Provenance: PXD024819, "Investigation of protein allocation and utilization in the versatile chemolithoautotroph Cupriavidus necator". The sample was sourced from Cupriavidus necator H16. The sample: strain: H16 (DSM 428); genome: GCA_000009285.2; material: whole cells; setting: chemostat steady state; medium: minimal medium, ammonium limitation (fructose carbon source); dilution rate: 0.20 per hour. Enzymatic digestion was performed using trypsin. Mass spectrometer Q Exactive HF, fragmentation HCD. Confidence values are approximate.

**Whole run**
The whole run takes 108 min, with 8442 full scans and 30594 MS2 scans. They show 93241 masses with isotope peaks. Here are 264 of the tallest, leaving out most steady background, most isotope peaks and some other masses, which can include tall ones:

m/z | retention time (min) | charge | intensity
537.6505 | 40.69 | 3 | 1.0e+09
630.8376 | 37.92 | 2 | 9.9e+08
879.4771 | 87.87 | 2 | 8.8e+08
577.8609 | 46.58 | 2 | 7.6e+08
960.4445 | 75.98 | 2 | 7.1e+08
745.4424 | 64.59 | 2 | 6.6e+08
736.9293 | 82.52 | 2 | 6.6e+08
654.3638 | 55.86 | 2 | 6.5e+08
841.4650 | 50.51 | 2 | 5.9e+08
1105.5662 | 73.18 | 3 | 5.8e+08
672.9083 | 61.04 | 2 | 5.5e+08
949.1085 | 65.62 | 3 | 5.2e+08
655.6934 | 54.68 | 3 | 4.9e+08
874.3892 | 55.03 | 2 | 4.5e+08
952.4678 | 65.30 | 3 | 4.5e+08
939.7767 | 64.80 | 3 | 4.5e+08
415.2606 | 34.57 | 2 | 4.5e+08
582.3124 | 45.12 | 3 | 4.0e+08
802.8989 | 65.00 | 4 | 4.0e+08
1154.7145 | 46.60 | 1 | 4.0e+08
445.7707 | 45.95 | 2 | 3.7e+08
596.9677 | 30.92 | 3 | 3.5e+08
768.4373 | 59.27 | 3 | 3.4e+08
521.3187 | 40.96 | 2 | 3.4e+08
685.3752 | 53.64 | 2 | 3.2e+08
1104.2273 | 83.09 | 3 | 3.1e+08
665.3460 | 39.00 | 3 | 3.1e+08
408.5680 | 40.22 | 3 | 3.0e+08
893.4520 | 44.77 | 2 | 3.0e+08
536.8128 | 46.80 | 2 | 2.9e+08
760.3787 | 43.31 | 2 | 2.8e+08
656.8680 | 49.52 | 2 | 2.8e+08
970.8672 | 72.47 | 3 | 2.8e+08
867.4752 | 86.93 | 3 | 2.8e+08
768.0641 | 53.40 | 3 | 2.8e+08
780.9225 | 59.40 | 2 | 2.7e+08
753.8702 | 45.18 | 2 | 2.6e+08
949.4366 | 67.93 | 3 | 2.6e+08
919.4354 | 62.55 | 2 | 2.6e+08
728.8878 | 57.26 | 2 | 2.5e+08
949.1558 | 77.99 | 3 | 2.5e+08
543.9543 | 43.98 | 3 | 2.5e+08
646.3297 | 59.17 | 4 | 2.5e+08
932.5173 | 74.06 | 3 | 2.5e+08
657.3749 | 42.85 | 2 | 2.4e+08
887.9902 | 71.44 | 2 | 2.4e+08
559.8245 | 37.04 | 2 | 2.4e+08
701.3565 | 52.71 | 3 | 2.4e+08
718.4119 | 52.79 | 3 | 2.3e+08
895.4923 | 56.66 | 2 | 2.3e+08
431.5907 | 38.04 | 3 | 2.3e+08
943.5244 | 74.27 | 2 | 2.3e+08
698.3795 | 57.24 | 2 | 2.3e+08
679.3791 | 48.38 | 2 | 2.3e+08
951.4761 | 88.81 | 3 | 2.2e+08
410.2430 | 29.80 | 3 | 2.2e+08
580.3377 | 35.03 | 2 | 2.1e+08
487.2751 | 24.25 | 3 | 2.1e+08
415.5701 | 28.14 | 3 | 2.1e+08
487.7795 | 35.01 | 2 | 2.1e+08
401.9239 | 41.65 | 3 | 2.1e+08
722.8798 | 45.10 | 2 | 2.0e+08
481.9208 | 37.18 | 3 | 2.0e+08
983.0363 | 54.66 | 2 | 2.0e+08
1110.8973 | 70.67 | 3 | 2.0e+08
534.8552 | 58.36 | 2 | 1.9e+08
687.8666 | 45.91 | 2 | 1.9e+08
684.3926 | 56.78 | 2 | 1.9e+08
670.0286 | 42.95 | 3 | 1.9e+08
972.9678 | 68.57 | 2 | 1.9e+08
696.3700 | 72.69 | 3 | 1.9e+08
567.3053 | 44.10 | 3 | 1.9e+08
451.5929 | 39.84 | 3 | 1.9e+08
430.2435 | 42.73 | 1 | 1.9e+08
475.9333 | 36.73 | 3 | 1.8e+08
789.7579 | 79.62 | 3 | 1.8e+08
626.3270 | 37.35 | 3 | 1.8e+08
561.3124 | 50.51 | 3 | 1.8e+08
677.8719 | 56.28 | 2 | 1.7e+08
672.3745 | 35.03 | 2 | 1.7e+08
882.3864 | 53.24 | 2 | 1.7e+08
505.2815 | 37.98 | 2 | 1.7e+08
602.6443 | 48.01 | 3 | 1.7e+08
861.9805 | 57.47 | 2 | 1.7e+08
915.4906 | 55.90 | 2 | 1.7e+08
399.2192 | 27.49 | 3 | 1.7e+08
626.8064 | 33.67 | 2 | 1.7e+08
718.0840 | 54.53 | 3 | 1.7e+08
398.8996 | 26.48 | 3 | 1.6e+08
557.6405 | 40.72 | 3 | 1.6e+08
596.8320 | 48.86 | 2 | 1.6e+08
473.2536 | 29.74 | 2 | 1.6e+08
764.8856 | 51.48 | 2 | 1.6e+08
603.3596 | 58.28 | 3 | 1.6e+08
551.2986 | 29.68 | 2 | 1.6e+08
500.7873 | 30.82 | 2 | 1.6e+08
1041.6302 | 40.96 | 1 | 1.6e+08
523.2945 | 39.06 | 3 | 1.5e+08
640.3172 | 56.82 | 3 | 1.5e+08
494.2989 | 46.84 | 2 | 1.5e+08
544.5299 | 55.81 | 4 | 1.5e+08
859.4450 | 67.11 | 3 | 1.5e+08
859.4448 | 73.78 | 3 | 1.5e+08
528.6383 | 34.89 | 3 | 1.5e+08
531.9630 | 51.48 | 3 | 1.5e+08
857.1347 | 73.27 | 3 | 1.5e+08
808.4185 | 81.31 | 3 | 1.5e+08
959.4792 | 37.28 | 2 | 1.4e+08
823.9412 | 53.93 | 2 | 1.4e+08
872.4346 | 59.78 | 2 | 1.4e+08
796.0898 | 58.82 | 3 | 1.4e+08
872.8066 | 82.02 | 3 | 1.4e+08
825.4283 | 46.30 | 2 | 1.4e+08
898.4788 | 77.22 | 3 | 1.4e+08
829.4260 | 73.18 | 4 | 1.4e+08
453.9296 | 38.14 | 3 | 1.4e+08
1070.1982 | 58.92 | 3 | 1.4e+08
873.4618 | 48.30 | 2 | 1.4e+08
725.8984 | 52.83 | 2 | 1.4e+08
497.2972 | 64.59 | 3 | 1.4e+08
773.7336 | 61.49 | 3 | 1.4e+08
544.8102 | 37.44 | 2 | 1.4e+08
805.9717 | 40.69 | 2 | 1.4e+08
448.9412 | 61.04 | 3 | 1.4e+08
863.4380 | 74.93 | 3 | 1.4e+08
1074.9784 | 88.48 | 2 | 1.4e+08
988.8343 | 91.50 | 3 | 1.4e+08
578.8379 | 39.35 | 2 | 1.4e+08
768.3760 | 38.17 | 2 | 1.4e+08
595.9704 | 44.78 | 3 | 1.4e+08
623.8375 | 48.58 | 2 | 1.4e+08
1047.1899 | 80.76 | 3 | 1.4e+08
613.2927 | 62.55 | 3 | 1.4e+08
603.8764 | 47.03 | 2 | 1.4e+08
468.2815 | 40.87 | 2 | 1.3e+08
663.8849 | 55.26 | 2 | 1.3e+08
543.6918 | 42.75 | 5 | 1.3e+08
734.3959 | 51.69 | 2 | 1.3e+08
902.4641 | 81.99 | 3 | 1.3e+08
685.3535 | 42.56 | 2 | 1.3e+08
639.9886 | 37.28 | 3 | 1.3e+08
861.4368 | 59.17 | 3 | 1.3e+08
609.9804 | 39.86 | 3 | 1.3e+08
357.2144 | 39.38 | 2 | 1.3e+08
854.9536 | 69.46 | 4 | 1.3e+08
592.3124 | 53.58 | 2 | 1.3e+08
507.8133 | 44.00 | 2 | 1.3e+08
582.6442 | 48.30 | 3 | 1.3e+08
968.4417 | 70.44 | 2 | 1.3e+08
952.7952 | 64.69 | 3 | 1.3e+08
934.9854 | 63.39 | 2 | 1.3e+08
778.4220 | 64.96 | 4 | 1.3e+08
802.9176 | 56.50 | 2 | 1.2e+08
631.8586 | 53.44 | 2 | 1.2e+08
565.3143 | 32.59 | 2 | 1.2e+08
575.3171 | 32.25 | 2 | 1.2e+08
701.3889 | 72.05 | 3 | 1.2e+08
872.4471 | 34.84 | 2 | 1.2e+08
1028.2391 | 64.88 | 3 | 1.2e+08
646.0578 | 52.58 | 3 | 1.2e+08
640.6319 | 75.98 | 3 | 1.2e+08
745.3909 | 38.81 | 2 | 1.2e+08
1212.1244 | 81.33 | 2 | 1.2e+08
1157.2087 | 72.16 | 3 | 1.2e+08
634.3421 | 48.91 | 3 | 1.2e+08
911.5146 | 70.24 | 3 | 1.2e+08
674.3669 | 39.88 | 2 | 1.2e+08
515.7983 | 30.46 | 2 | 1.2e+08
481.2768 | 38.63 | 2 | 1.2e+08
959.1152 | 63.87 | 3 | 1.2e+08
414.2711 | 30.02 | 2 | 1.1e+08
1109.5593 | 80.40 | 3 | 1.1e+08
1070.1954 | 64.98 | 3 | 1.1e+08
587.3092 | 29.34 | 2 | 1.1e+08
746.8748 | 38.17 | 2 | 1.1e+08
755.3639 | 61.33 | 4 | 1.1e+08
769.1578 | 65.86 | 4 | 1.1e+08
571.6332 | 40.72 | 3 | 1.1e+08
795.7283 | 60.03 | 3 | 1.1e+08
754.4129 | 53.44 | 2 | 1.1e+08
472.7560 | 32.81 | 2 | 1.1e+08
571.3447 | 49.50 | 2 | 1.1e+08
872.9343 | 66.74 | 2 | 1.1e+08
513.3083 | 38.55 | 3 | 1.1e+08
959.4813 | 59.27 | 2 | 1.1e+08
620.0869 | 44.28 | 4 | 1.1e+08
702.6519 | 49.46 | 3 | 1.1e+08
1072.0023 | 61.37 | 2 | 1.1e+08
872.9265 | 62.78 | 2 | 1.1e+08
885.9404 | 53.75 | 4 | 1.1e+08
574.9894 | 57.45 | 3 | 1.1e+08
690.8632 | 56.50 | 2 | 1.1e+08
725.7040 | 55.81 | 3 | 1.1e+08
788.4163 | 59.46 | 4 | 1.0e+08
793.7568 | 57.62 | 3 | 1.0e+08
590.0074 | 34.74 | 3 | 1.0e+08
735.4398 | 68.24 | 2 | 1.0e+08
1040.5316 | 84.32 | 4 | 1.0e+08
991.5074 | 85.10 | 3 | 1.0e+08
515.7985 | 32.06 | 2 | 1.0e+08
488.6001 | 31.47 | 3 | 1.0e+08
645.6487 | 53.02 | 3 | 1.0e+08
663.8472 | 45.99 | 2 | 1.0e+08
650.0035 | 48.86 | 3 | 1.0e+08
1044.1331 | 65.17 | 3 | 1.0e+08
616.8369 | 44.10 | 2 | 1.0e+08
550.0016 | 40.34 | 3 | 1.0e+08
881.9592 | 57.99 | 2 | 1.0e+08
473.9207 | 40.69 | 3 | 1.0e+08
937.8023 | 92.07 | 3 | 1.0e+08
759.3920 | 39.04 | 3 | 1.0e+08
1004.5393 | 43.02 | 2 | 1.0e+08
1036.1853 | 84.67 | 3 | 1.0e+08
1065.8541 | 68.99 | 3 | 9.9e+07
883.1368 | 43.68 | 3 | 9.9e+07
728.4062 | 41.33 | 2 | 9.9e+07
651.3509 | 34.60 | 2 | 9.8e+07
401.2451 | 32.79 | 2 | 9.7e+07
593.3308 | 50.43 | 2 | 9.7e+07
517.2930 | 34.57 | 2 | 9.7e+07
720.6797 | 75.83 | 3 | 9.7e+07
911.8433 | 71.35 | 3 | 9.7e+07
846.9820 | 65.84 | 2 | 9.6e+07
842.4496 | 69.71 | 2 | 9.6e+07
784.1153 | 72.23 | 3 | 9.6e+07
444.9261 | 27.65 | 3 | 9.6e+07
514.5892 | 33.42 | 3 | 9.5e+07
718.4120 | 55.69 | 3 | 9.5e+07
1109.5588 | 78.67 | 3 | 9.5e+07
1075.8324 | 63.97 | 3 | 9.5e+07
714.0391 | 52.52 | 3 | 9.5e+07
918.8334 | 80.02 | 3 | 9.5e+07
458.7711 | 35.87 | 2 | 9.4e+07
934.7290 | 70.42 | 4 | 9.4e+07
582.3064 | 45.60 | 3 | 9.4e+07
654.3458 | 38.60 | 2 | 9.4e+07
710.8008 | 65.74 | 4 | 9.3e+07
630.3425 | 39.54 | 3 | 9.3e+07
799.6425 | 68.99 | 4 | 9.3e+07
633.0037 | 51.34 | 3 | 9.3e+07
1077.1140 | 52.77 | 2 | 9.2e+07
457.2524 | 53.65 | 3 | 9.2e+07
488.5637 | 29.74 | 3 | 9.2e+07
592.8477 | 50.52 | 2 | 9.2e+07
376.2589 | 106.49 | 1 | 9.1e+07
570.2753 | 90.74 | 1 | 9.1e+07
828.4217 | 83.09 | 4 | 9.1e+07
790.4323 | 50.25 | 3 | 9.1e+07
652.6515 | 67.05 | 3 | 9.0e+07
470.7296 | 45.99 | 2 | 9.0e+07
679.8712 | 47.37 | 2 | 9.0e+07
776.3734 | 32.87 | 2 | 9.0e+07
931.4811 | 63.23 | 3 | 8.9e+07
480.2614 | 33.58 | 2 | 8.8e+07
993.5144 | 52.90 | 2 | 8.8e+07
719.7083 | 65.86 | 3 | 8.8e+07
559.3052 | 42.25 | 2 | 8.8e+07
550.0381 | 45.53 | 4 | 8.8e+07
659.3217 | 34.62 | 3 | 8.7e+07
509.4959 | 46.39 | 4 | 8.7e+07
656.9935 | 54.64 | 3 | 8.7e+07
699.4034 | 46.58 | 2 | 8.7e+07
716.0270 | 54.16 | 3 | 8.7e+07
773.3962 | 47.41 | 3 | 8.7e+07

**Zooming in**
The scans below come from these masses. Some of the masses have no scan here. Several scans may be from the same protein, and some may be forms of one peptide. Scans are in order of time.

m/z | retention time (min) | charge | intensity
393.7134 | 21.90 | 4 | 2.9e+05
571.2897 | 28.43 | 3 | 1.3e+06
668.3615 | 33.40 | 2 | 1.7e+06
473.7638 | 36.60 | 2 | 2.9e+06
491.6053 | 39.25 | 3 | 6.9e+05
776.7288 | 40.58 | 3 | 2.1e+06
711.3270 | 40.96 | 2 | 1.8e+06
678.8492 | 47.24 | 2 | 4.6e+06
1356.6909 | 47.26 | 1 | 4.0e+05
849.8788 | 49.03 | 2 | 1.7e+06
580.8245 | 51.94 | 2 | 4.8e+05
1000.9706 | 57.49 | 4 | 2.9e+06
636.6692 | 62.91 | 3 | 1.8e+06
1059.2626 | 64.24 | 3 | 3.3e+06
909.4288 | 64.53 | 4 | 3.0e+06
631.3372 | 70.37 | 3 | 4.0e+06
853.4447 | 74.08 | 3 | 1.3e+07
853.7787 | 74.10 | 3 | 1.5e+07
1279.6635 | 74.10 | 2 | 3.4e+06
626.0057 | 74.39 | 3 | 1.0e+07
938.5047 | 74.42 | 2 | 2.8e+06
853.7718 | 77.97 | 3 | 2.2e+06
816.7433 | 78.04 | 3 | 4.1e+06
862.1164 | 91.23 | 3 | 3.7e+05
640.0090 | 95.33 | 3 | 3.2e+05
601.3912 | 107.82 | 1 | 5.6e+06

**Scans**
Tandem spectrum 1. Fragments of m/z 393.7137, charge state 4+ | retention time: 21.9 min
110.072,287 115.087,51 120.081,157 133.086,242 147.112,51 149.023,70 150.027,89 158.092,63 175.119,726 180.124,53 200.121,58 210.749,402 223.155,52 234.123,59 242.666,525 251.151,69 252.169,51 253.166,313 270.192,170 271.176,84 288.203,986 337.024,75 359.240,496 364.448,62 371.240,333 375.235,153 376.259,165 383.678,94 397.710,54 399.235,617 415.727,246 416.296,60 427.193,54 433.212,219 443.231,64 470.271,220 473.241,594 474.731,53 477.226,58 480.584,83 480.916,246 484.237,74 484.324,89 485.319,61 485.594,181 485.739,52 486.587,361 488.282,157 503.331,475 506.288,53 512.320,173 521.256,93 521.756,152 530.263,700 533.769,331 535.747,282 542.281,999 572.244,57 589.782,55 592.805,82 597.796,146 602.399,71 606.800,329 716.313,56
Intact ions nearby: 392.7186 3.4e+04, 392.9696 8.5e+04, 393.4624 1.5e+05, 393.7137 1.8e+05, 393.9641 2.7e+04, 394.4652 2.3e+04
Labelled peaks:
y1	175.119
y2	288.203
y3	359.240
y3++	180.124
y4	488.282
y7++	415.727
y8++	473.241
y9++	530.263
y12+++	486.587
b2	270.192
b3	399.235
b3++	200.121
b4	512.320
b9++	542.281
b10++	606.800
y1-NH3	158.092
y2-NH3	271.176
y4-H2O	470.271
y9-H2O++	521.256
b2-NH3	253.166
b9-NH3++	533.769
b10-H2O++	597.796
a3	371.240
a4	484.324
y9-H2O++ M+1	521.756
Ranking:
1. IRELNDRADEALR selected as M+1 - confident, 99%

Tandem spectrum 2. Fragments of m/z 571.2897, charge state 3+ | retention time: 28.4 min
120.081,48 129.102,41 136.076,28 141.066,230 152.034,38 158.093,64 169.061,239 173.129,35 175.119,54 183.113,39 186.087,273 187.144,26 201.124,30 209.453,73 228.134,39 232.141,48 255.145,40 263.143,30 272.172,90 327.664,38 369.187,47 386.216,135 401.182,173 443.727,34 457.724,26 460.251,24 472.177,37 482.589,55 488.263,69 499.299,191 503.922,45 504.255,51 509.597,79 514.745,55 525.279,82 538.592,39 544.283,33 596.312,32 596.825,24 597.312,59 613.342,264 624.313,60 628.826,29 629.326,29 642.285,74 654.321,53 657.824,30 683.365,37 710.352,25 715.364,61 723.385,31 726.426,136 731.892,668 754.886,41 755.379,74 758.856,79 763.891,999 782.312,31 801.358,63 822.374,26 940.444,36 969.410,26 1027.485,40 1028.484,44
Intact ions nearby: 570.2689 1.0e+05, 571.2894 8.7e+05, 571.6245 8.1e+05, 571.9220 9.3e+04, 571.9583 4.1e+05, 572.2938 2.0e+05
Labelled peaks:
y1	175.119
y2	272.172
y3	386.216
y4	499.299
y5	613.342
y6	726.426
y12++	715.364
y13++	763.891
y13+++	509.597
b2	186.087
b7	710.352
y3-NH3	369.187
y5-NH3	596.312
y12-CH4SO++	683.365
y13-CH4SO++	731.892
y13-H2O++	754.886
y13-NH3++	755.379
b2-NH3	169.061
b8-NH3	822.374
b9-NH3	969.410
a2	158.093
a3	255.145
int. LN	228.134
int. PGRVD	525.279
int. PGRVDE	654.321
Ranking:
1. ANPGRVDEM[Oxidation]LNINPR - confident, 99%

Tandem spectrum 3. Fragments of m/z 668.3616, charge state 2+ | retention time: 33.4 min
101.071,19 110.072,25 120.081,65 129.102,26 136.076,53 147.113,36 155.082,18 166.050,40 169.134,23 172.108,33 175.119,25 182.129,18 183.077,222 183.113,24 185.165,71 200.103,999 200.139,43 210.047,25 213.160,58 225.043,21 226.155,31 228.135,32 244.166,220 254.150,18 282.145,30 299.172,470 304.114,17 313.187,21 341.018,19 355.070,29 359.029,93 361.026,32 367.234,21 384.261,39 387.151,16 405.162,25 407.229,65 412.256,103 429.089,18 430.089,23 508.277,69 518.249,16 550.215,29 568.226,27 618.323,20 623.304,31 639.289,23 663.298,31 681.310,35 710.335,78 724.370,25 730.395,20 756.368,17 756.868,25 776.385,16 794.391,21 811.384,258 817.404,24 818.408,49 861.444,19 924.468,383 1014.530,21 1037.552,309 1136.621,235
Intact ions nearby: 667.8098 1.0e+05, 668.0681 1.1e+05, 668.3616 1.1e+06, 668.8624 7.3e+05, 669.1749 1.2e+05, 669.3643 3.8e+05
Labelled peaks:
y1	147.113
y2	244.166
y3	407.229
y4	508.277
y5	623.304
y6	710.335
y7	811.384
y8	924.468
y9	1037.552
y10	1136.621
b2	200.103
b3	299.172
b4	412.256
y1-H2O	129.102
y2-H2O	226.155
b2-NH3	183.077
b3-NH3	282.145
a2	172.108
a4	384.261
int. VI-CO	185.165
int. QV-CO	200.139
int. VI	213.160
int. QV	228.135
int. TSD	304.114
int. TSDT	405.162
immonium Q	101.071
immonium Y	136.076
Ranking:
1. AQVIITSDTYPK - confident, 99%

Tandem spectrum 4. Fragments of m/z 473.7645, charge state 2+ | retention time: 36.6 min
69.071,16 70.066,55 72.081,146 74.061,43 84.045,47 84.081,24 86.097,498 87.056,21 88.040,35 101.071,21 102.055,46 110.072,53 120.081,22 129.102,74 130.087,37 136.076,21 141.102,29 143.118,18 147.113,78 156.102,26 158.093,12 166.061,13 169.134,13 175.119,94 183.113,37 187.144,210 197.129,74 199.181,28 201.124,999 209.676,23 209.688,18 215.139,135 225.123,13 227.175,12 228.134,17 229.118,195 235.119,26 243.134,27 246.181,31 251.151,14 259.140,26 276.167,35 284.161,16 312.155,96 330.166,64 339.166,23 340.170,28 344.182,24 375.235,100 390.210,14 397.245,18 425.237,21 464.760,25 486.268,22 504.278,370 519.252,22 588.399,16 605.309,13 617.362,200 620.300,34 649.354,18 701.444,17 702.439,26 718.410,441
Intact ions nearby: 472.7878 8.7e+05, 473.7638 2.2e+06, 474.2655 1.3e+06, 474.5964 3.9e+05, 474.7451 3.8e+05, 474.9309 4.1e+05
Labelled peaks:
y1	175.119
y2	276.167
y3	375.235
y4	504.278
y5	617.362
y6	718.410
b2	229.118
b3	330.166
y1-NH3	158.093
y2-NH3	259.140
y4-H2O	486.268
b3-H2O	312.155
b4-H2O	425.237
a1	88.040
a2	201.124
precursor-H2O++	464.760
int. IT-CO	187.144
int. IT-H2O	197.129
int. IT	215.139
int. IE-H2O	225.123
int. IE	243.134
int. TIE	344.182
immonium V	72.081
immonium T	74.061
immonium E-H2O	84.045
immonium L/I	86.097
immonium E	102.055
Ranking:
1. DITIEVTR - confident, 99%

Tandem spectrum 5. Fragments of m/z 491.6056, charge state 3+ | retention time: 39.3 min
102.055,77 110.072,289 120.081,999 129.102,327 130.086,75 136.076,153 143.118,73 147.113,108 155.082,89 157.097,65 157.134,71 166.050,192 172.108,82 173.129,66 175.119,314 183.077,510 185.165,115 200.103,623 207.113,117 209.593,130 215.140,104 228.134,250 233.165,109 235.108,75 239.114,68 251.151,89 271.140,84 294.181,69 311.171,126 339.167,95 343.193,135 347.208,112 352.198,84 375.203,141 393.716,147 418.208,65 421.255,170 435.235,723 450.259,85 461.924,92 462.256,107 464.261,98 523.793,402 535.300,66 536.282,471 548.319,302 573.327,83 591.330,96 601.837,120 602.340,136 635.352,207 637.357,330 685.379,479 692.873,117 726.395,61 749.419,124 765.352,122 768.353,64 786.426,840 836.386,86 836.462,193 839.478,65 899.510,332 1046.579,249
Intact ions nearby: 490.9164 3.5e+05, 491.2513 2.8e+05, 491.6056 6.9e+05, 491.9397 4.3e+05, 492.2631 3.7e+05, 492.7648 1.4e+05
Labelled peaks:
y1	175.119
y3	435.235
y4	548.319
y5	685.379
y5++	343.193
y6	786.426
y6++	393.716
y7	899.510
y7++	450.259
y8	1046.579
y8++	523.793
y9++	573.327
y10++	601.837
y11++	637.357
b2	200.103
b3	271.140
y3-NH3	418.208
y12-NH3++	692.873
b2-NH3	183.077
a2	172.108
int. GV-CO	129.102
int. GV	157.097
int. IT	215.140
int. AGV	228.134
int. TH	239.114
int. HI	251.151
int. ITH	352.198
int. AGVF	375.203
immonium H	110.072
immonium F	120.081
immonium Y	136.076
y10++ M+1	602.340
Ranking:
1. AQAGVFITHIPYR - confident, 99%
Further peaks fit a co-eluting peptide: GHGLVADDAVDFVR, 3+, precursor 490.92. Ions: y3 421.255, b5 464.261, b6 535.300, y4 536.282, y5 635.352, b8 765.352, b9 836.386

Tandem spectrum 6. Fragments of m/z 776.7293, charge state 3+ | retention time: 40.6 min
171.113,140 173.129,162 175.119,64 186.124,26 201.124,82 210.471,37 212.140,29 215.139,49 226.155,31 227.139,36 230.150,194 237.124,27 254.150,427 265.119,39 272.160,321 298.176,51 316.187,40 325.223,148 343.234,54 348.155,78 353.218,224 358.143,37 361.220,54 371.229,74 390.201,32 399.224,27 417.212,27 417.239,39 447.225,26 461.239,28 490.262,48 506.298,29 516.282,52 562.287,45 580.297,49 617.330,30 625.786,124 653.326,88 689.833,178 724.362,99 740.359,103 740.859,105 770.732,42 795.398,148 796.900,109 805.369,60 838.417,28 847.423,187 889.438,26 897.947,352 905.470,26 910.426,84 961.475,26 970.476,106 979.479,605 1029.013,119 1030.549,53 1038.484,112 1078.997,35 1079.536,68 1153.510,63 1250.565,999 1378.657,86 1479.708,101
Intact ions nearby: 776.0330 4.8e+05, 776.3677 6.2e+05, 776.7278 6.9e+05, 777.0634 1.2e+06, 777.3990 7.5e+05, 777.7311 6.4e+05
Labelled peaks:
y1	175.119
y3	361.220
y4	490.262
y5	653.326
y6	724.362
y7	795.398
y8	910.426
y9	1038.484
y10	1153.510
y11	1250.565
y11++	625.786
y12	1378.657
y12++	689.833
y13	1479.708
y13++	740.359
y14++	796.900
y15++	847.423
y16++	897.947
y17++	979.479
y18++	1029.013
y19++	1079.536
b2	171.113
b3	272.160
b4	371.229
y4-NH3++	237.124
y16-NH3++	889.438
y17-H2O++	970.476
b3-H2O	254.150
b4-H2O	353.218
b5-H2O	516.282
b6-H2O	617.330
a4	343.234
precursor-H2O+++	770.732
int. TV-CO	173.129
int. TV	201.124
int. TK-H2O	212.140
int. LT	215.139
int. KP	226.155
int. TK	230.150
int. YT	265.119
int. TTL-H2O	298.176
int. TTL	316.187
y13++ M+1	740.859
Ranking:
1. GLTVYTTLTKPDQDAAYESVR - confident, 99%

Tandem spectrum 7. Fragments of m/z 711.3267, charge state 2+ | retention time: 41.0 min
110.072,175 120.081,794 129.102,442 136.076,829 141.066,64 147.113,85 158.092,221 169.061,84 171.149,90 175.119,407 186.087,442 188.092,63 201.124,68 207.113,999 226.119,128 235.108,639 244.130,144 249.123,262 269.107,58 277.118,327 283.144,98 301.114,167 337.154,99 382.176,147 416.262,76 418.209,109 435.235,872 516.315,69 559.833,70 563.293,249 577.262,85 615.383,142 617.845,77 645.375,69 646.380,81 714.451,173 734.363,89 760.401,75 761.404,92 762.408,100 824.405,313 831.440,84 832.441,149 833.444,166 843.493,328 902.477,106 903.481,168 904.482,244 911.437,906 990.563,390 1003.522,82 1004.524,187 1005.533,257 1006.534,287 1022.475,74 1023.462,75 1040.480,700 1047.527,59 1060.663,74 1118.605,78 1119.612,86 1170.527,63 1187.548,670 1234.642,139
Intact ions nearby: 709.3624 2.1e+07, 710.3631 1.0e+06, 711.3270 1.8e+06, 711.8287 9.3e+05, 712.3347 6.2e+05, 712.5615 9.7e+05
Labelled peaks:
y1	175.119
y3	435.235
y4	563.293
y6	824.405
y7	911.437
y8	1040.480
y9	1187.548
b2	235.108
b3	382.176
y1-NH3	158.092
y3-NH3	418.209
y8-H2O	1022.475
y8-NH3	1023.462
y9-NH3	1170.527
a2	207.113
int. QP	226.119
int. FE-CO	249.123
int. FE	277.118
immonium F	120.081
immonium Y	136.076
Ranking:
1. AYFESNFQPYR - confident, 99%

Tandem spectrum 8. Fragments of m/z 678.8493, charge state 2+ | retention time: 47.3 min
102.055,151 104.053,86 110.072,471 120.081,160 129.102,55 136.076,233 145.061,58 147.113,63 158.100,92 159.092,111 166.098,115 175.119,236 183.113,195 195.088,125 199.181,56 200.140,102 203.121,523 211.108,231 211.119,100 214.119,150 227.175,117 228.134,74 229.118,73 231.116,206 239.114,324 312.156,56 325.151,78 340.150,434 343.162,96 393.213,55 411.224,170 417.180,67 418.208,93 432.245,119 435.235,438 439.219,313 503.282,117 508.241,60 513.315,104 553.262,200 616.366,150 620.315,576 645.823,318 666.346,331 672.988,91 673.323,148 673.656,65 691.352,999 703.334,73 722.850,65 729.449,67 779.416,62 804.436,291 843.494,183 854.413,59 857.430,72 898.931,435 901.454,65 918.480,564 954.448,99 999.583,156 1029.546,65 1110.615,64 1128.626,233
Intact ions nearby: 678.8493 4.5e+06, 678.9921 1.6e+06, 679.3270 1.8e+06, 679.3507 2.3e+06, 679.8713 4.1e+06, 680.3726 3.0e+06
Labelled peaks:
y1	175.119
y3	435.235
y5	620.315
y6	691.352
y7	804.436
y8	918.480
b2	211.108
b3	340.150
b4	439.219
b5	553.262
b6	666.346
y3-NH3	418.208
y8-NH3	901.454
a2	183.113
a3	312.156
a4	411.224
int. NI-CO	200.140
int. VN	214.119
int. NI	228.134
int. VE	229.118
int. EVN-H2O	325.151
int. EVN	343.162
immonium E	102.055
immonium Y	136.076
Ranking:
1. [Gln->pyro-Glu]-QVEVNIAGQPYR - confident, 99%

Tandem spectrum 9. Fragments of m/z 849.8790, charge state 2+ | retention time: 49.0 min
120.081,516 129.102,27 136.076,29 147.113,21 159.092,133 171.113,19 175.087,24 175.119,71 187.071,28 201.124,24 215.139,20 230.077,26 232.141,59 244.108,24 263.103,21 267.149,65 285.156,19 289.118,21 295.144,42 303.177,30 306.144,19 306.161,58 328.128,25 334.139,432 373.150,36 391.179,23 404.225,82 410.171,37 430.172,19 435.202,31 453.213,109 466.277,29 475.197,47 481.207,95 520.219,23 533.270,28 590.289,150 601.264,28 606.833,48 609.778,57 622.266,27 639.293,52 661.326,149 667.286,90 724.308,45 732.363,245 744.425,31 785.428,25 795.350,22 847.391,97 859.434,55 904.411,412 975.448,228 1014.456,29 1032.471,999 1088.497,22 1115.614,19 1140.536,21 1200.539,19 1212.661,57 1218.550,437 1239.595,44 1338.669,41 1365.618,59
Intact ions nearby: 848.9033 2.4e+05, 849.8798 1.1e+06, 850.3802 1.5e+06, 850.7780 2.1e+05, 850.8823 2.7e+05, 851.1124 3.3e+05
Labelled peaks:
y1	175.119
y2	232.141
y3	303.177
y4	404.225
y5	533.270
y6	590.289
y7	661.326
y8	732.363
y9	847.391
y10	904.411
y11	975.448
y12	1032.471
y13	1218.550
y13++	609.778
y14	1365.618
b2	187.071
b3	334.139
b4	481.207
b5	667.286
b6	724.308
b7	795.350
y12-H2O	1014.456
y13-H2O	1200.539
y13-NH3++	601.264
a3	306.144
a4	453.213
a5	639.293
int. WG	244.108
int. DF	263.103
int. FF-CO	267.149
int. FF	295.144
int. FWG	391.179
int. DFF	410.171
immonium F	120.081
immonium W	159.092
Ranking:
1. ADFFWGAGDAAGETAGR - confident, 99%

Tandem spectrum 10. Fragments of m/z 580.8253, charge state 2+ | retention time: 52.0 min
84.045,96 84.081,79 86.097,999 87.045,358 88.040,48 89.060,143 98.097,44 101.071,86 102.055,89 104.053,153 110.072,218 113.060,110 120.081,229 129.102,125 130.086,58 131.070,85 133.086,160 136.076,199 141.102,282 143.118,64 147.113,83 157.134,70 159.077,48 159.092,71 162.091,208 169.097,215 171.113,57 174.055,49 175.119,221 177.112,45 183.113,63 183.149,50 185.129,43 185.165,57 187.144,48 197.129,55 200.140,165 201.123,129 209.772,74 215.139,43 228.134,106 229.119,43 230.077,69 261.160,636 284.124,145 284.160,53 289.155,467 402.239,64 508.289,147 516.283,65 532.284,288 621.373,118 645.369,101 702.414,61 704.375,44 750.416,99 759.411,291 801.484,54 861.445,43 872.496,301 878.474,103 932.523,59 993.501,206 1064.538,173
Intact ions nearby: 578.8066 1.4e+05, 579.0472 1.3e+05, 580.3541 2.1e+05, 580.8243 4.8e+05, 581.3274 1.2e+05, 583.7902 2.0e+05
Labelled peaks: no ion series assigned
Ranking: not identified

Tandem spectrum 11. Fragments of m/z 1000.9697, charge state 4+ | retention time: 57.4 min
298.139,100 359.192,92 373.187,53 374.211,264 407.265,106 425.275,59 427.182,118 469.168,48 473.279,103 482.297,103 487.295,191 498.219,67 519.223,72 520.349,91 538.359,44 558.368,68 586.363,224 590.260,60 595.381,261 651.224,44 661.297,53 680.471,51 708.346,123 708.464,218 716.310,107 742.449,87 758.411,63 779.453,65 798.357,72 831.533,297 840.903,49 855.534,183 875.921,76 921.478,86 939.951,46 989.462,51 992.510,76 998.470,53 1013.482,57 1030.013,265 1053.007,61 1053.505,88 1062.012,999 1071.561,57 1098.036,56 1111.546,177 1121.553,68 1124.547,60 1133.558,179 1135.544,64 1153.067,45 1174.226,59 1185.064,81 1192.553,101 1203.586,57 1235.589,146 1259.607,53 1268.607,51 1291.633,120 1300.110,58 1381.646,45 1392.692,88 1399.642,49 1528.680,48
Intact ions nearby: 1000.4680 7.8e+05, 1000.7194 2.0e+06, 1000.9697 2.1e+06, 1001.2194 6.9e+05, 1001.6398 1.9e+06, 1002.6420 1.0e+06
Labelled peaks:
y7	779.453
y9	1071.561
y11	1291.633
y12	1392.692
y21-H2O++	1133.558
Ranking:
1. AYFESN[Deamidated]FQPYRVVN[Deamidated]GDGTDYGLITGYYEPILHGSR - tentative, 40%
2. another sequence or form - tentative, 60%

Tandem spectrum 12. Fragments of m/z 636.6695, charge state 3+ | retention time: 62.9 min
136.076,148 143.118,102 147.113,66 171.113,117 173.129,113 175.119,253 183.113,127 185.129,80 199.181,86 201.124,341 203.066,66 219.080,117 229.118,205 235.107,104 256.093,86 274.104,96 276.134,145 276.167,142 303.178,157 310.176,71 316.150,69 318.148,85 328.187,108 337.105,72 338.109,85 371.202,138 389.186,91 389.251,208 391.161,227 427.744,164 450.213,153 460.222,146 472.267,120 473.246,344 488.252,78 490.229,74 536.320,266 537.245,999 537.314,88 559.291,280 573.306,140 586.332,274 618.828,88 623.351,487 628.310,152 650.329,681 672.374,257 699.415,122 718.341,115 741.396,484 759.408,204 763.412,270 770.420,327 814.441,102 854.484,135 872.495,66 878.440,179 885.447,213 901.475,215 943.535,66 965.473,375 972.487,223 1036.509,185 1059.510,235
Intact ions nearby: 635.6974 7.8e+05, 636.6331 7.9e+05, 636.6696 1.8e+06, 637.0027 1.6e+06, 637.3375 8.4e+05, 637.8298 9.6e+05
Labelled peaks:
y1	175.119
y2	303.178
y3	450.213
y4	537.245
y5	650.329
y6	763.412
y7	878.440
y8	965.473
y9	1036.509
b2	171.113
b5	488.252
b6	559.291
b7	672.374
b8	759.408
b9	872.495
b10	943.535
y4-CH4SO	473.246
y5-CH4SO	586.332
y6-CH4SO	699.415
y7-CH4SO	814.441
y8-CH4SO	901.475
b8-H2O	741.396
b9-H2O	854.484
a2	143.118
int. IS-CO	173.129
int. IS-H2O	183.113
int. AI	185.129
int. IS	201.124
int. SD	203.066
int. M[Oxidation]A	219.080
int. ASD-H2O	256.093
int. ASD	274.104
int. SDL	316.150
int. AVM[Oxidation]	318.148
int. AVM[Oxidation]A	389.186
Ranking:
1. VAVM[Oxidation]AAISIASDLLSM[Oxidation]QR - confident, 99%
Further peaks fit a co-eluting peptide: EVVFQDMSSDFSFITR, 3+, precursor 636.63. Ions: b2 229.118, y2 276.167, b3 328.187, y3 389.251, y4 536.320, y5 623.351, b6 718.341, y6 770.420, y7 885.447, y9 1059.510

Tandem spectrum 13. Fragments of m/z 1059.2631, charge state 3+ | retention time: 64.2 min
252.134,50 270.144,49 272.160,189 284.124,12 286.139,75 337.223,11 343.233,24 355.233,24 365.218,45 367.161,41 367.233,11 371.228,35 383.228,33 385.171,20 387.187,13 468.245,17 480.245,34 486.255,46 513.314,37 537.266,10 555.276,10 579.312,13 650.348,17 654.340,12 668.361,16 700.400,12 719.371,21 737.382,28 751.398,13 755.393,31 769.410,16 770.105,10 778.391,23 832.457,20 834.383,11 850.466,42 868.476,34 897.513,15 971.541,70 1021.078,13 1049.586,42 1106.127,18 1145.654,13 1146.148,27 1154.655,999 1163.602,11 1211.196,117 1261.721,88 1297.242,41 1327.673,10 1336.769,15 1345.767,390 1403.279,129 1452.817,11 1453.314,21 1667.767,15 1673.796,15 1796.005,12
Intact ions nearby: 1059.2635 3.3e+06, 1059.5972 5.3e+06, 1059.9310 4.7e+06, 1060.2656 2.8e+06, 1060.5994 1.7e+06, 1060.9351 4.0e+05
Labelled peaks:
y4	513.314
y17++	971.541
y18++	1021.078
y19++	1049.586
y20++	1106.127
y21++	1154.655
y22++	1211.196
y23++	1261.721
y24++	1297.242
y25++	1345.767
y26++	1403.279
y27++	1452.817
b3	272.160
b4	371.228
b5	486.255
b7	654.340
b8	755.393
b9	868.476
y21-H2O++	1145.654
y21-NH3++	1146.148
y25-H2O++	1336.769
b5-H2O	468.245
b8-H2O	737.382
b9-H2O	850.466
a4	343.233
int. PAT-H2O	252.134
int. PAT	270.144
int. DPA	284.124
int. AVD	286.139
int. PLGV	367.233
int. PATI	383.228
int. DPAT	385.171
y27++ M+1	1453.314
Ranking:
1. SIAVDPATIPLGVPVFLSTTRPLSTEPIQR - fairly confident, 90%

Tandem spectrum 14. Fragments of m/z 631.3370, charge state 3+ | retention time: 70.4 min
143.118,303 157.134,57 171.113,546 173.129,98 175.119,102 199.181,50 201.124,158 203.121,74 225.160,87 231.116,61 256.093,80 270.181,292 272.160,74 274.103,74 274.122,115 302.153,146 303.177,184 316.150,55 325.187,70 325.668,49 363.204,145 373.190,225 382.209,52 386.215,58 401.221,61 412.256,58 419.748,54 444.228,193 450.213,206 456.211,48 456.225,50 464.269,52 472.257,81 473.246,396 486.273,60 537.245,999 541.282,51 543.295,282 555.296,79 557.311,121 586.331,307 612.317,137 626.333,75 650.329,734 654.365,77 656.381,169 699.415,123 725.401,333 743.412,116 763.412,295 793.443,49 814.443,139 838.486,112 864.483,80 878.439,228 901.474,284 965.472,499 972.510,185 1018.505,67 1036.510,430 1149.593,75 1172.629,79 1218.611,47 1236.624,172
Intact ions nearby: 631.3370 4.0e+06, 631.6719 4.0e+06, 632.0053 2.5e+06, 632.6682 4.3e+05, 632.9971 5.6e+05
Against scan 12, this peptide measures about 16.00 Da lighter. Recurring here: that scan's y2, y3, y4, y5, y6, y7, y8 and y9. Shifted by that mass: that scan's b5 to 472.257, b6 to 543.295, b7 to 656.381, b8 to 743.412.
Labelled peaks:
y1	175.119
y2	303.177
y3	450.213
y4	537.245
y5	650.329
y5++	325.668
y6	763.412
y6++	382.209
y7	878.439
y8	965.472
y9	1036.510
y10	1149.593
y11	1236.624
b2	171.113
b3	270.181
b4	401.221
b5	472.257
b6	543.295
b7	656.381
b8	743.412
y3-CH4SO	386.215
y4-CH4SO	473.246
y5-CH4SO	586.331
y6-CH4SO	699.415
y7-CH4SO	814.443
y8-CH4SO	901.474
y9-CH4SO	972.510
y9-H2O	1018.505
y11-CH4SO	1172.629
y11-H2O	1218.611
b8-H2O	725.401
b9-H2O	838.486
a2	143.118
int. IS-CO	173.129
int. IS	201.124
int. VM-CO	203.121
int. VM	231.116
int. ASD-H2O	256.093
int. AIS	272.160
int. ASD	274.103
int. MAA	274.122
int. AVM	302.153
int. SDL	316.150
int. AVMA	373.190
Ranking:
1. VAVMAAISIASDLLSM[Oxidation]QR - confident, 99%

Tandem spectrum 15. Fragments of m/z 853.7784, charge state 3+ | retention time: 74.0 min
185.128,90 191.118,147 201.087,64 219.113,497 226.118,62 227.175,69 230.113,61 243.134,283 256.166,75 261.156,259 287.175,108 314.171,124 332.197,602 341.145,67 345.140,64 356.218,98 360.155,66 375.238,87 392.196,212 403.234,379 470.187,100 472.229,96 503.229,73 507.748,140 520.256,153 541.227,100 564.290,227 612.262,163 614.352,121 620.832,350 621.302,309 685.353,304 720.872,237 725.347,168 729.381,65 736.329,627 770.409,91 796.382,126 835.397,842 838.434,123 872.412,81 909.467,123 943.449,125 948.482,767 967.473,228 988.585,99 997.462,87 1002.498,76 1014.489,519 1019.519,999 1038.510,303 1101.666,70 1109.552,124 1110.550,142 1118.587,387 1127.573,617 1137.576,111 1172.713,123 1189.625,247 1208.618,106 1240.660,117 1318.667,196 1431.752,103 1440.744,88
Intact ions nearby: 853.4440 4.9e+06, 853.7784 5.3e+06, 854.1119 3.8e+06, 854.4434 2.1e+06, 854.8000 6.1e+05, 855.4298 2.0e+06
Labelled peaks:
y2	261.156
y3	392.196
y4	520.256
y5	621.302
y6	736.329
y7	835.397
y8	948.482
y9	1019.519
y10	1118.587
y11	1189.625
y12	1318.667
y13	1431.752
b2	219.113
b3	332.197
b4	403.234
b8	872.412
b9	943.449
b10	1014.489
b11	1127.573
b12	1240.660
b14	1440.744
y4-NH3	503.229
y6-NH3++	360.155
y9-NH3	1002.498
b10-NH3	997.462
b11-H2O	1109.552
b11-NH3	1110.550
a2	191.118
a4	375.238
int. AI	185.128
int. EA	201.087
int. LL	227.175
int. TQ	230.113
int. LE	243.134
int. AIA	256.166
int. LEA	314.171
int. PEN	341.145
int. DTQ	345.140
int. LLE	356.218
int. PENE	470.187
int. PENEA	541.227
int. PENEAA	612.262
Ranking:
1. FAIAPENEAALLEAVALVDTQMNK selected as M+1 - confident, 99%

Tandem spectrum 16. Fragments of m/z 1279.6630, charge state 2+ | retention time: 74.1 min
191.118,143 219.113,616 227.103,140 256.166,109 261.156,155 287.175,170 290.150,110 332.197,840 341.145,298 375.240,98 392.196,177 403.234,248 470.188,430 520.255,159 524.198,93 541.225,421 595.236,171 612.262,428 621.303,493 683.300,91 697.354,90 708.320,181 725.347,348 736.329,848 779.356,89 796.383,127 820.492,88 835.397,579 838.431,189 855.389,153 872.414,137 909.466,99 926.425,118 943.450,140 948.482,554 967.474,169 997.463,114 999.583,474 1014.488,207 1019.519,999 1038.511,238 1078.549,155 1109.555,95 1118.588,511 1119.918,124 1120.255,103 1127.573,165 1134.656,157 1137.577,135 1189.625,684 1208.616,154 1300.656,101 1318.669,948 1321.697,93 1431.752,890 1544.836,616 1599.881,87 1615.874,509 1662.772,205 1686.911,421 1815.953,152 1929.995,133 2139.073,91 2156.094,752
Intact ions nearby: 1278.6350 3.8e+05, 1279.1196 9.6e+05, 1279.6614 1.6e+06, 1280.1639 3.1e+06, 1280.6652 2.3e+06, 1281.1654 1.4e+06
Labelled peaks:
y2	261.156
y3	392.196
y4	520.255
y5	621.303
y6	736.329
y7	835.397
y8	948.482
y9	1019.519
y10	1118.588
y11	1189.625
y12	1318.669
y13	1431.752
y14	1544.836
y15	1615.874
y16	1686.911
y17	1815.953
y18	1929.995
y20	2156.094
y20++	1078.549
b2	219.113
b3	332.197
b4	403.234
b8	872.414
b9	943.450
b10	1014.488
b11	1127.573
y12-H2O	1300.656
y20-NH3	2139.073
b8-NH3	855.389
b9-NH3	926.425
b10-NH3	997.463
b11-H2O	1109.555
a2	191.118
a4	375.240
int. PE	227.103
int. AIA	256.166
int. PEN	341.145
int. PENE	470.188
int. PENEA	541.225
int. PENEAA	612.262
Ranking:
1. FAIAPENEAALLEAVALVDTQMNK - confident, 99%

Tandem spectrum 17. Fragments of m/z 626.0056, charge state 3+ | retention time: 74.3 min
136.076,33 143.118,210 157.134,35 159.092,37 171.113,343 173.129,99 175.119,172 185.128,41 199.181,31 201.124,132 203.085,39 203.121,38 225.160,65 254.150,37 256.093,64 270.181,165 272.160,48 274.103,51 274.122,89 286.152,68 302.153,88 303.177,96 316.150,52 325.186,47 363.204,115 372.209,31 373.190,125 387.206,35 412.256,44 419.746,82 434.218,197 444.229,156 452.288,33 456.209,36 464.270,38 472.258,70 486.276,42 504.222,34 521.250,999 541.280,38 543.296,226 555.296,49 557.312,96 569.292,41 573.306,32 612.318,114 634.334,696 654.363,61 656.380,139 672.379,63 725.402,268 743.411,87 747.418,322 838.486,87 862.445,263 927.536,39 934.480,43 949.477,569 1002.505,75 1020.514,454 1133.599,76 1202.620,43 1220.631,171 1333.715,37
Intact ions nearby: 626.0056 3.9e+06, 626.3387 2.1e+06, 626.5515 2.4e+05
Relative to scan 14, the neutral mass is about 15.99 Da lighter. The peaks in common include that scan's b2, b3, b5, b6, b7, b8, y1 and y2. Shifted by that mass: that scan's y3 to 434.218, y4 to 521.250, y5 to 634.334, y6 to 747.418, y7 to 862.445.
Labelled peaks:
y1	175.119
y2	303.177
y3	434.218
y4	521.250
y5	634.334
y6	747.418
y7	862.445
y8	949.477
y9	1020.514
y10	1133.599
y11	1220.631
y12	1333.715
b2	171.113
b3	270.181
b5	472.258
b6	543.296
b7	656.380
b8	743.411
b10	927.536
y2-NH3	286.152
y4-NH3	504.222
y9-H2O	1002.505
y11-H2O	1202.620
b8-H2O	725.402
b9-H2O	838.486
a2	143.118
int. AI-CO	157.134
int. IS-CO	173.129
int. AI	185.128
int. IS	201.124
int. MA	203.085
int. AIS-H2O	254.150
int. ASD-H2O	256.093
int. AIS	272.160
int. ASD	274.103
int. MAA	274.122
int. AVM	302.153
int. SDL	316.150
int. AVMA	373.190
int. MAAI	387.206
Ranking:
1. VAVMAAISIASDLLSMQR - confident, 99%

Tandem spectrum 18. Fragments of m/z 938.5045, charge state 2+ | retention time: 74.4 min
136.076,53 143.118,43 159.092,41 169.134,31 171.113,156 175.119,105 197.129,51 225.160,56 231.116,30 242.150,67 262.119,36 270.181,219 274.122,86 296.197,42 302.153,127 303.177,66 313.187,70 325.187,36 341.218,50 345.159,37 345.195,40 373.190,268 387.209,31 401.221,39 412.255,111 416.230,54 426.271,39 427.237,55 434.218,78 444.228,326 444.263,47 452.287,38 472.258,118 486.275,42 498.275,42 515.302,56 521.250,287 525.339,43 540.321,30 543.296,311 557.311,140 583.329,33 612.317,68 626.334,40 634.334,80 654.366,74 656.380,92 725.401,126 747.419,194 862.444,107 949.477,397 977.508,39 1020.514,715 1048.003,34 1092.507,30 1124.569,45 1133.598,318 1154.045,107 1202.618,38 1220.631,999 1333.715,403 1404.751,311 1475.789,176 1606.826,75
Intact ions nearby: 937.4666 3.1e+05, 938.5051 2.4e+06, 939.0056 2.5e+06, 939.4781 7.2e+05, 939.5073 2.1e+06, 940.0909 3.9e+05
The same neutral mass as scan 17, in a different charge state and at about the same time. The peaks in common include scan 17's y5, y6, y7, y8, y9, y10, y11 and y12.
Labelled peaks:
y1	175.119
y2	303.177
y3	434.218
y4	521.250
y5	634.334
y6	747.419
y7	862.444
y8	949.477
y9	1020.514
y10	1133.598
y11	1220.631
y12	1333.715
y13	1404.751
y14	1475.789
y15	1606.826
b2	171.113
b3	270.181
b4	401.221
b5	472.258
b6	543.296
b7	656.380
y11-H2O	1202.618
b8-H2O	725.401
a2	143.118
a5	444.263
a6	515.302
int. VM	231.116
int. MAA	274.122
int. AVM	302.153
int. AVMA	373.190
int. MAAI	387.209
Ranking:
1. VAVMAAISIASDLLSMQR - confident, 99%

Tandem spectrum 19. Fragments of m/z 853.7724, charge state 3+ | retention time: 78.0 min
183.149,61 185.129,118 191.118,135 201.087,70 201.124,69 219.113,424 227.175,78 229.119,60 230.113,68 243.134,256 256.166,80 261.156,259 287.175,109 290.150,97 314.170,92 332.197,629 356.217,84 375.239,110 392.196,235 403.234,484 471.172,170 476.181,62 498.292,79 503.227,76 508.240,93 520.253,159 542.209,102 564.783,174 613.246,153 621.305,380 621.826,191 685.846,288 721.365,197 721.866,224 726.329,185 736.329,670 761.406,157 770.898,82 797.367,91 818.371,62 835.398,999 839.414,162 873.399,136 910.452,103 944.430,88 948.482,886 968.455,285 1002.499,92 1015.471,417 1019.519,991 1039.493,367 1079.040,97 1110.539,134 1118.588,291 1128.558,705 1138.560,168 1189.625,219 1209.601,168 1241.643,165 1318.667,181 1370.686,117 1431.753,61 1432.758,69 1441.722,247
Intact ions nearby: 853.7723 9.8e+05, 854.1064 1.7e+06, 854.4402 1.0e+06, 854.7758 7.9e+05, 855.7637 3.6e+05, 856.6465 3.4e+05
Compared with scan 16, this peptide measures about 0.98 Da heavier. Shared peaks include that scan's y6, y7, y8, y9, y10, y11, y12 and y13. Moved by the same mass, divided by the ion's charge: scan 16's b8 to 873.399, b9 to 944.430, b10 to 1015.471, b11 to 1128.558, y20++ to 1079.040.
Labelled peaks:
y2	261.156
y3	392.196
y4	520.253
y5	621.305
y6	736.329
y7	835.398
y8	948.482
y9	1019.519
y10	1118.588
y11	1189.625
y12	1318.667
y13	1431.753
y20++	1079.040
b2	219.113
b3	332.197
b4	403.234
b8	873.399
b9	944.430
b10	1015.471
b11	1128.558
b12	1241.643
b13	1370.686
b14	1441.722
y4-NH3	503.227
y7-NH3	818.371
y9-NH3	1002.499
b11-H2O	1110.539
a2	191.118
a4	375.239
int. AI	185.129
int. EA	201.087
int. LL	227.175
int. TQ	230.113
int. LE	243.134
int. AIA	256.166
int. LEA	314.170
int. LLE	356.217
int. PEN[Deamidated]E	471.172
int. DTQM	476.181
int. PEN[Deamidated]EA	542.209
int. PEN[Deamidated]EAA	613.246
y13 M+1	1432.758
Ranking:
1. FAIAPEN[Deamidated]EAALLEAVALVDTQMNK - fairly confident, 90%

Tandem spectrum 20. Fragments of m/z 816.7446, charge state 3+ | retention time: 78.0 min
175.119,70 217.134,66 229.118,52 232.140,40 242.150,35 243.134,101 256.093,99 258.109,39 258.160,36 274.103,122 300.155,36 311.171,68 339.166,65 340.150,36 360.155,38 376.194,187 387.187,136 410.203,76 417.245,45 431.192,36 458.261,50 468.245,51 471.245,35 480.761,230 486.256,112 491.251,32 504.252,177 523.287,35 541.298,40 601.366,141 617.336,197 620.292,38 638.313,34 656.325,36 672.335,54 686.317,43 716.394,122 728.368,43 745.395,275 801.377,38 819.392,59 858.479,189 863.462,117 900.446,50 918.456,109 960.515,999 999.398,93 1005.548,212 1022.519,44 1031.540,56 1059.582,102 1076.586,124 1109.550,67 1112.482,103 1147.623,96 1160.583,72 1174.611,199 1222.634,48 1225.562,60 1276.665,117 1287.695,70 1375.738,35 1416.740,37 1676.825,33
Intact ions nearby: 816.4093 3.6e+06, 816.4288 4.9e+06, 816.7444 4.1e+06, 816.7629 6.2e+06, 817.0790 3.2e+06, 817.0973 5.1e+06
Labelled peaks:
y1	175.119
y2	232.140
y4	376.194
y5	504.252
y6	617.336
y7	745.395
y8	858.479
y9	1005.548
y10	1076.586
y11	1147.623
y12	1276.665
y13	1375.738
y16	1676.825
b3	274.103
b4	387.187
b5	486.256
b6	672.335
y7-NH3	728.368
y19-NH3++	1022.519
b3-H2O	256.093
b5-H2O	468.245
a5	458.261
int. AVE	300.155
Ranking:
1. GSELVWVDDAVEAAFLQIQGSGR selected as M+1 - confident, 99%

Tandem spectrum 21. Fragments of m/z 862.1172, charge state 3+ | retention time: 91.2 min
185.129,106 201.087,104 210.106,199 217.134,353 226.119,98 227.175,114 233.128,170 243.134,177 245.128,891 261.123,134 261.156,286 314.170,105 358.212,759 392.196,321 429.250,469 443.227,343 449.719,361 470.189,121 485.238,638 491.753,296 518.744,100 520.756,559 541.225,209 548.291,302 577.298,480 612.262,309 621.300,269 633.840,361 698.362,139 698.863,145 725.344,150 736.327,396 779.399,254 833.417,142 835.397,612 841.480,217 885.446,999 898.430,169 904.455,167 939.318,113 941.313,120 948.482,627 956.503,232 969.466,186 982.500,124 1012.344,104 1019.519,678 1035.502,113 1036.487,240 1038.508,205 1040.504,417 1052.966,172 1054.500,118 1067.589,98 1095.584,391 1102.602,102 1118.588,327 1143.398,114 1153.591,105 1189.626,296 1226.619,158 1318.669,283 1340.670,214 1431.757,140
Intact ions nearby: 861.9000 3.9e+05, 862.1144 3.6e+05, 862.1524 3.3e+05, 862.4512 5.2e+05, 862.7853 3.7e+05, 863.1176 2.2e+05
Against scan 16, the neutral mass is about 26.02 Da heavier. The peaks in common include scan 16's y6, y7, y8, y9, y10, y11, y12 and y13. Shifted by that mass: scan 16's b2 to 245.128, b3 to 358.212, b4 to 429.250, b8 to 898.430, b9 to 969.466.
Labelled peaks:
y2	261.156
y3	392.196
y5	621.300
y6	736.327
y7	835.397
y8	948.482
y9	1019.519
y10	1118.588
y11	1189.626
y12	1318.669
y13	1431.757
b2	245.128
b3	358.212
b4	429.250
b8	898.430
b9	969.466
b10	1040.504
b11	1153.591
y18-H2O++	956.503
a2	217.134
int. AI	185.129
int. EA	201.087
int. LL	227.175
int. LE	243.134
int. LEA	314.170
int. PENE	470.189
int. PENEA	541.225
int. PENEAA	612.262
Ranking:
1. [Delta:H(2)C(2)]-FAIAPENEAALLEAVALVDTQMNK - tentative, 50%
2. another sequence or form - tentative, 50%

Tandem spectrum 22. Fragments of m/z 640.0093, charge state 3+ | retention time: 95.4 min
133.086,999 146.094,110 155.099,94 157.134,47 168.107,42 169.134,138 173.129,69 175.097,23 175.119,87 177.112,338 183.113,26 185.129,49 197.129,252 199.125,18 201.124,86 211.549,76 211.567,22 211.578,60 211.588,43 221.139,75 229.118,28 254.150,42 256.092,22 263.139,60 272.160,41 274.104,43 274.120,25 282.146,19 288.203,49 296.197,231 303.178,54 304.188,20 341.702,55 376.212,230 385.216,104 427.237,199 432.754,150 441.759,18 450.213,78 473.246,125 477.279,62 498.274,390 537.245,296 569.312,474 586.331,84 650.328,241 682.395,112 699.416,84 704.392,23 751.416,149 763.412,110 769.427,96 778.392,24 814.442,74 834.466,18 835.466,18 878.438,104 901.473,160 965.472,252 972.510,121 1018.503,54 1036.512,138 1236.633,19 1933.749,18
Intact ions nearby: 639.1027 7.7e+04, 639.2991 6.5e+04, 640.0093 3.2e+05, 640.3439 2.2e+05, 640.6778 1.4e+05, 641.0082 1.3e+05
Compared with scan 12, the neutral mass is about 10.02 Da heavier. Shared peaks include scan 12's y2, y3, y4, y5, y6, y7, y8 and y9. Moved by the same mass: that scan's b5 to 498.274, b6 to 569.312, b7 to 682.395, b8 to 769.427.
Labelled peaks:
y1	175.119
y2	303.178
y3	450.213
y4	537.245
y5	650.328
y6	763.412
y7	878.438
y8	965.472
y9	1036.512
y11	1236.633
b2	197.129
b3	296.197
b4	427.237
b5	498.274
b6	569.312
b7	682.395
b8	769.427
y4-CH4SO	473.246
y5-CH4SO	586.331
y6-CH4SO	699.416
y7-CH4SO	814.442
y8-CH4SO	901.473
y9-CH4SO	972.510
y9-H2O	1018.503
b8-H2O	751.416
a2	169.134
int. AI-CO	157.134
int. IS-CO	173.129
int. IS-H2O	183.113
int. AI	185.129
int. IS	201.124
int. DL	229.118
int. AIS-H2O	254.150
int. ASD-H2O	256.092
int. AIS	272.160
int. ASD	274.104
int. MAA	274.120
Ranking:
1. [Delta:H(2)C(2)]-VAVMAAISIASDLLSM[Oxidation]QR - fairly confident, 90%

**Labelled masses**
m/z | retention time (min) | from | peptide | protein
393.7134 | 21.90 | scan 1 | IRELNDRADEALR selected as M+1 | Cell division protein ZapA (Q0K7H1)
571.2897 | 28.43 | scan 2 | ANPGRVDEM[Oxidation]LNINPR | mltA
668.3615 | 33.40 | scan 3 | AQVIITSDTYPK | dnaA
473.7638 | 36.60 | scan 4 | DITIEVTR | dnaA
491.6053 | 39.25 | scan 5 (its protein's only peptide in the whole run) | AQAGVFITHIPYR | Probable extra-cytoplasmic solute receptor (Q0K813) (rests on one peptide)
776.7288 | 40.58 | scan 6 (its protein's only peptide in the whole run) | GLTVYTTLTKPDQDAAYESVR | Penicillin-binding protein 1A (A0AAE6DH79) (rests on one peptide)
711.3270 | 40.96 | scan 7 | AYFESNFQPYR | mltA
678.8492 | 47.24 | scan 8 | [Gln->pyro-Glu]-QVEVNIAGQPYR | Cell division protein ZapA (Q0K7H1)
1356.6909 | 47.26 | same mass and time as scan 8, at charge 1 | [Gln->pyro-Glu]-QVEVNIAGQPYR | Cell division protein ZapA (Q0K7H1)
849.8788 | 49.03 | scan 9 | ADFFWGAGDAAGETAGR | mltA
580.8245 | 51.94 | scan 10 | unassigned | -
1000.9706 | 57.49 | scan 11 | AYFESN[Deamidated]FQPYRVVN[Deamidated]GDGTDYGLITGYYEPILHGSR (only a guess) | mltA, if the peptide is right
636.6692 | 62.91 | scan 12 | VAVM[Oxidation]AAISIASDLLSM[Oxidation]QR | Cell division protein ZapA (Q0K7H1)
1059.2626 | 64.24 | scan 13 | SIAVDPATIPLGVPVFLSTTRPLSTEPIQR | mltA
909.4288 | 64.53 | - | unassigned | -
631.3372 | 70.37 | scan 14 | VAVMAAISIASDLLSM[Oxidation]QR | Cell division protein ZapA (Q0K7H1)
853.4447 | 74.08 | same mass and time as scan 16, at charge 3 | FAIAPENEAALLEAVALVDTQMNK | Cell division protein ZapA (Q0K7H1)
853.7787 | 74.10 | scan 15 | FAIAPENEAALLEAVALVDTQMNK selected as M+1 | Cell division protein ZapA (Q0K7H1)
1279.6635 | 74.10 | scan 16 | FAIAPENEAALLEAVALVDTQMNK | Cell division protein ZapA (Q0K7H1)
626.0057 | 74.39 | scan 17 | VAVMAAISIASDLLSMQR | Cell division protein ZapA (Q0K7H1)
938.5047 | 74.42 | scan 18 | VAVMAAISIASDLLSMQR | Cell division protein ZapA (Q0K7H1)
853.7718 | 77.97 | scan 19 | FAIAPEN[Deamidated]EAALLEAVALVDTQMNK | Cell division protein ZapA (Q0K7H1)
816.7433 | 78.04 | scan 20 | GSELVWVDDAVEAAFLQIQGSGR selected as M+1 | mltA
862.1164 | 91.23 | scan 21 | [Delta:H(2)C(2)]-FAIAPENEAALLEAVALVDTQMNK (uncertain) | Cell division protein ZapA (Q0K7H1), if the peptide is right
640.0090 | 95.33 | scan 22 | [Delta:H(2)C(2)]-VAVMAAISIASDLLSM[Oxidation]QR | Cell division protein ZapA (Q0K7H1)
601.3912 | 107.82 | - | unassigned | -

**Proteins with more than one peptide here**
- Scans 1, 8, 12, 14, 15, 16, 17, 18, 19 and 22: 4 peptides of Cell division protein ZapA (H16_A2974, Q0K7H1). These scans cover residues 5-40, 53-70 and 87-99 of its 110 residues. Scan 21 may belong here too.
- Scans 2, 7, 9, 13 and 20: 5 peptides of peptidoglycan lytic exotransglycosylase (mltA, Q0K6I8). These scans cover residues 119-129, 189-211, 261-275, 302-331 and 348-364 of its 378 residues. Scan 11 may belong here too.
- Scans 3 and 4: 2 peptides of Chromosomal replication initiator protein DnaA (dnaA, Q0KFR8). These scans cover residues 383-394 and 474-481 of its 588 residues.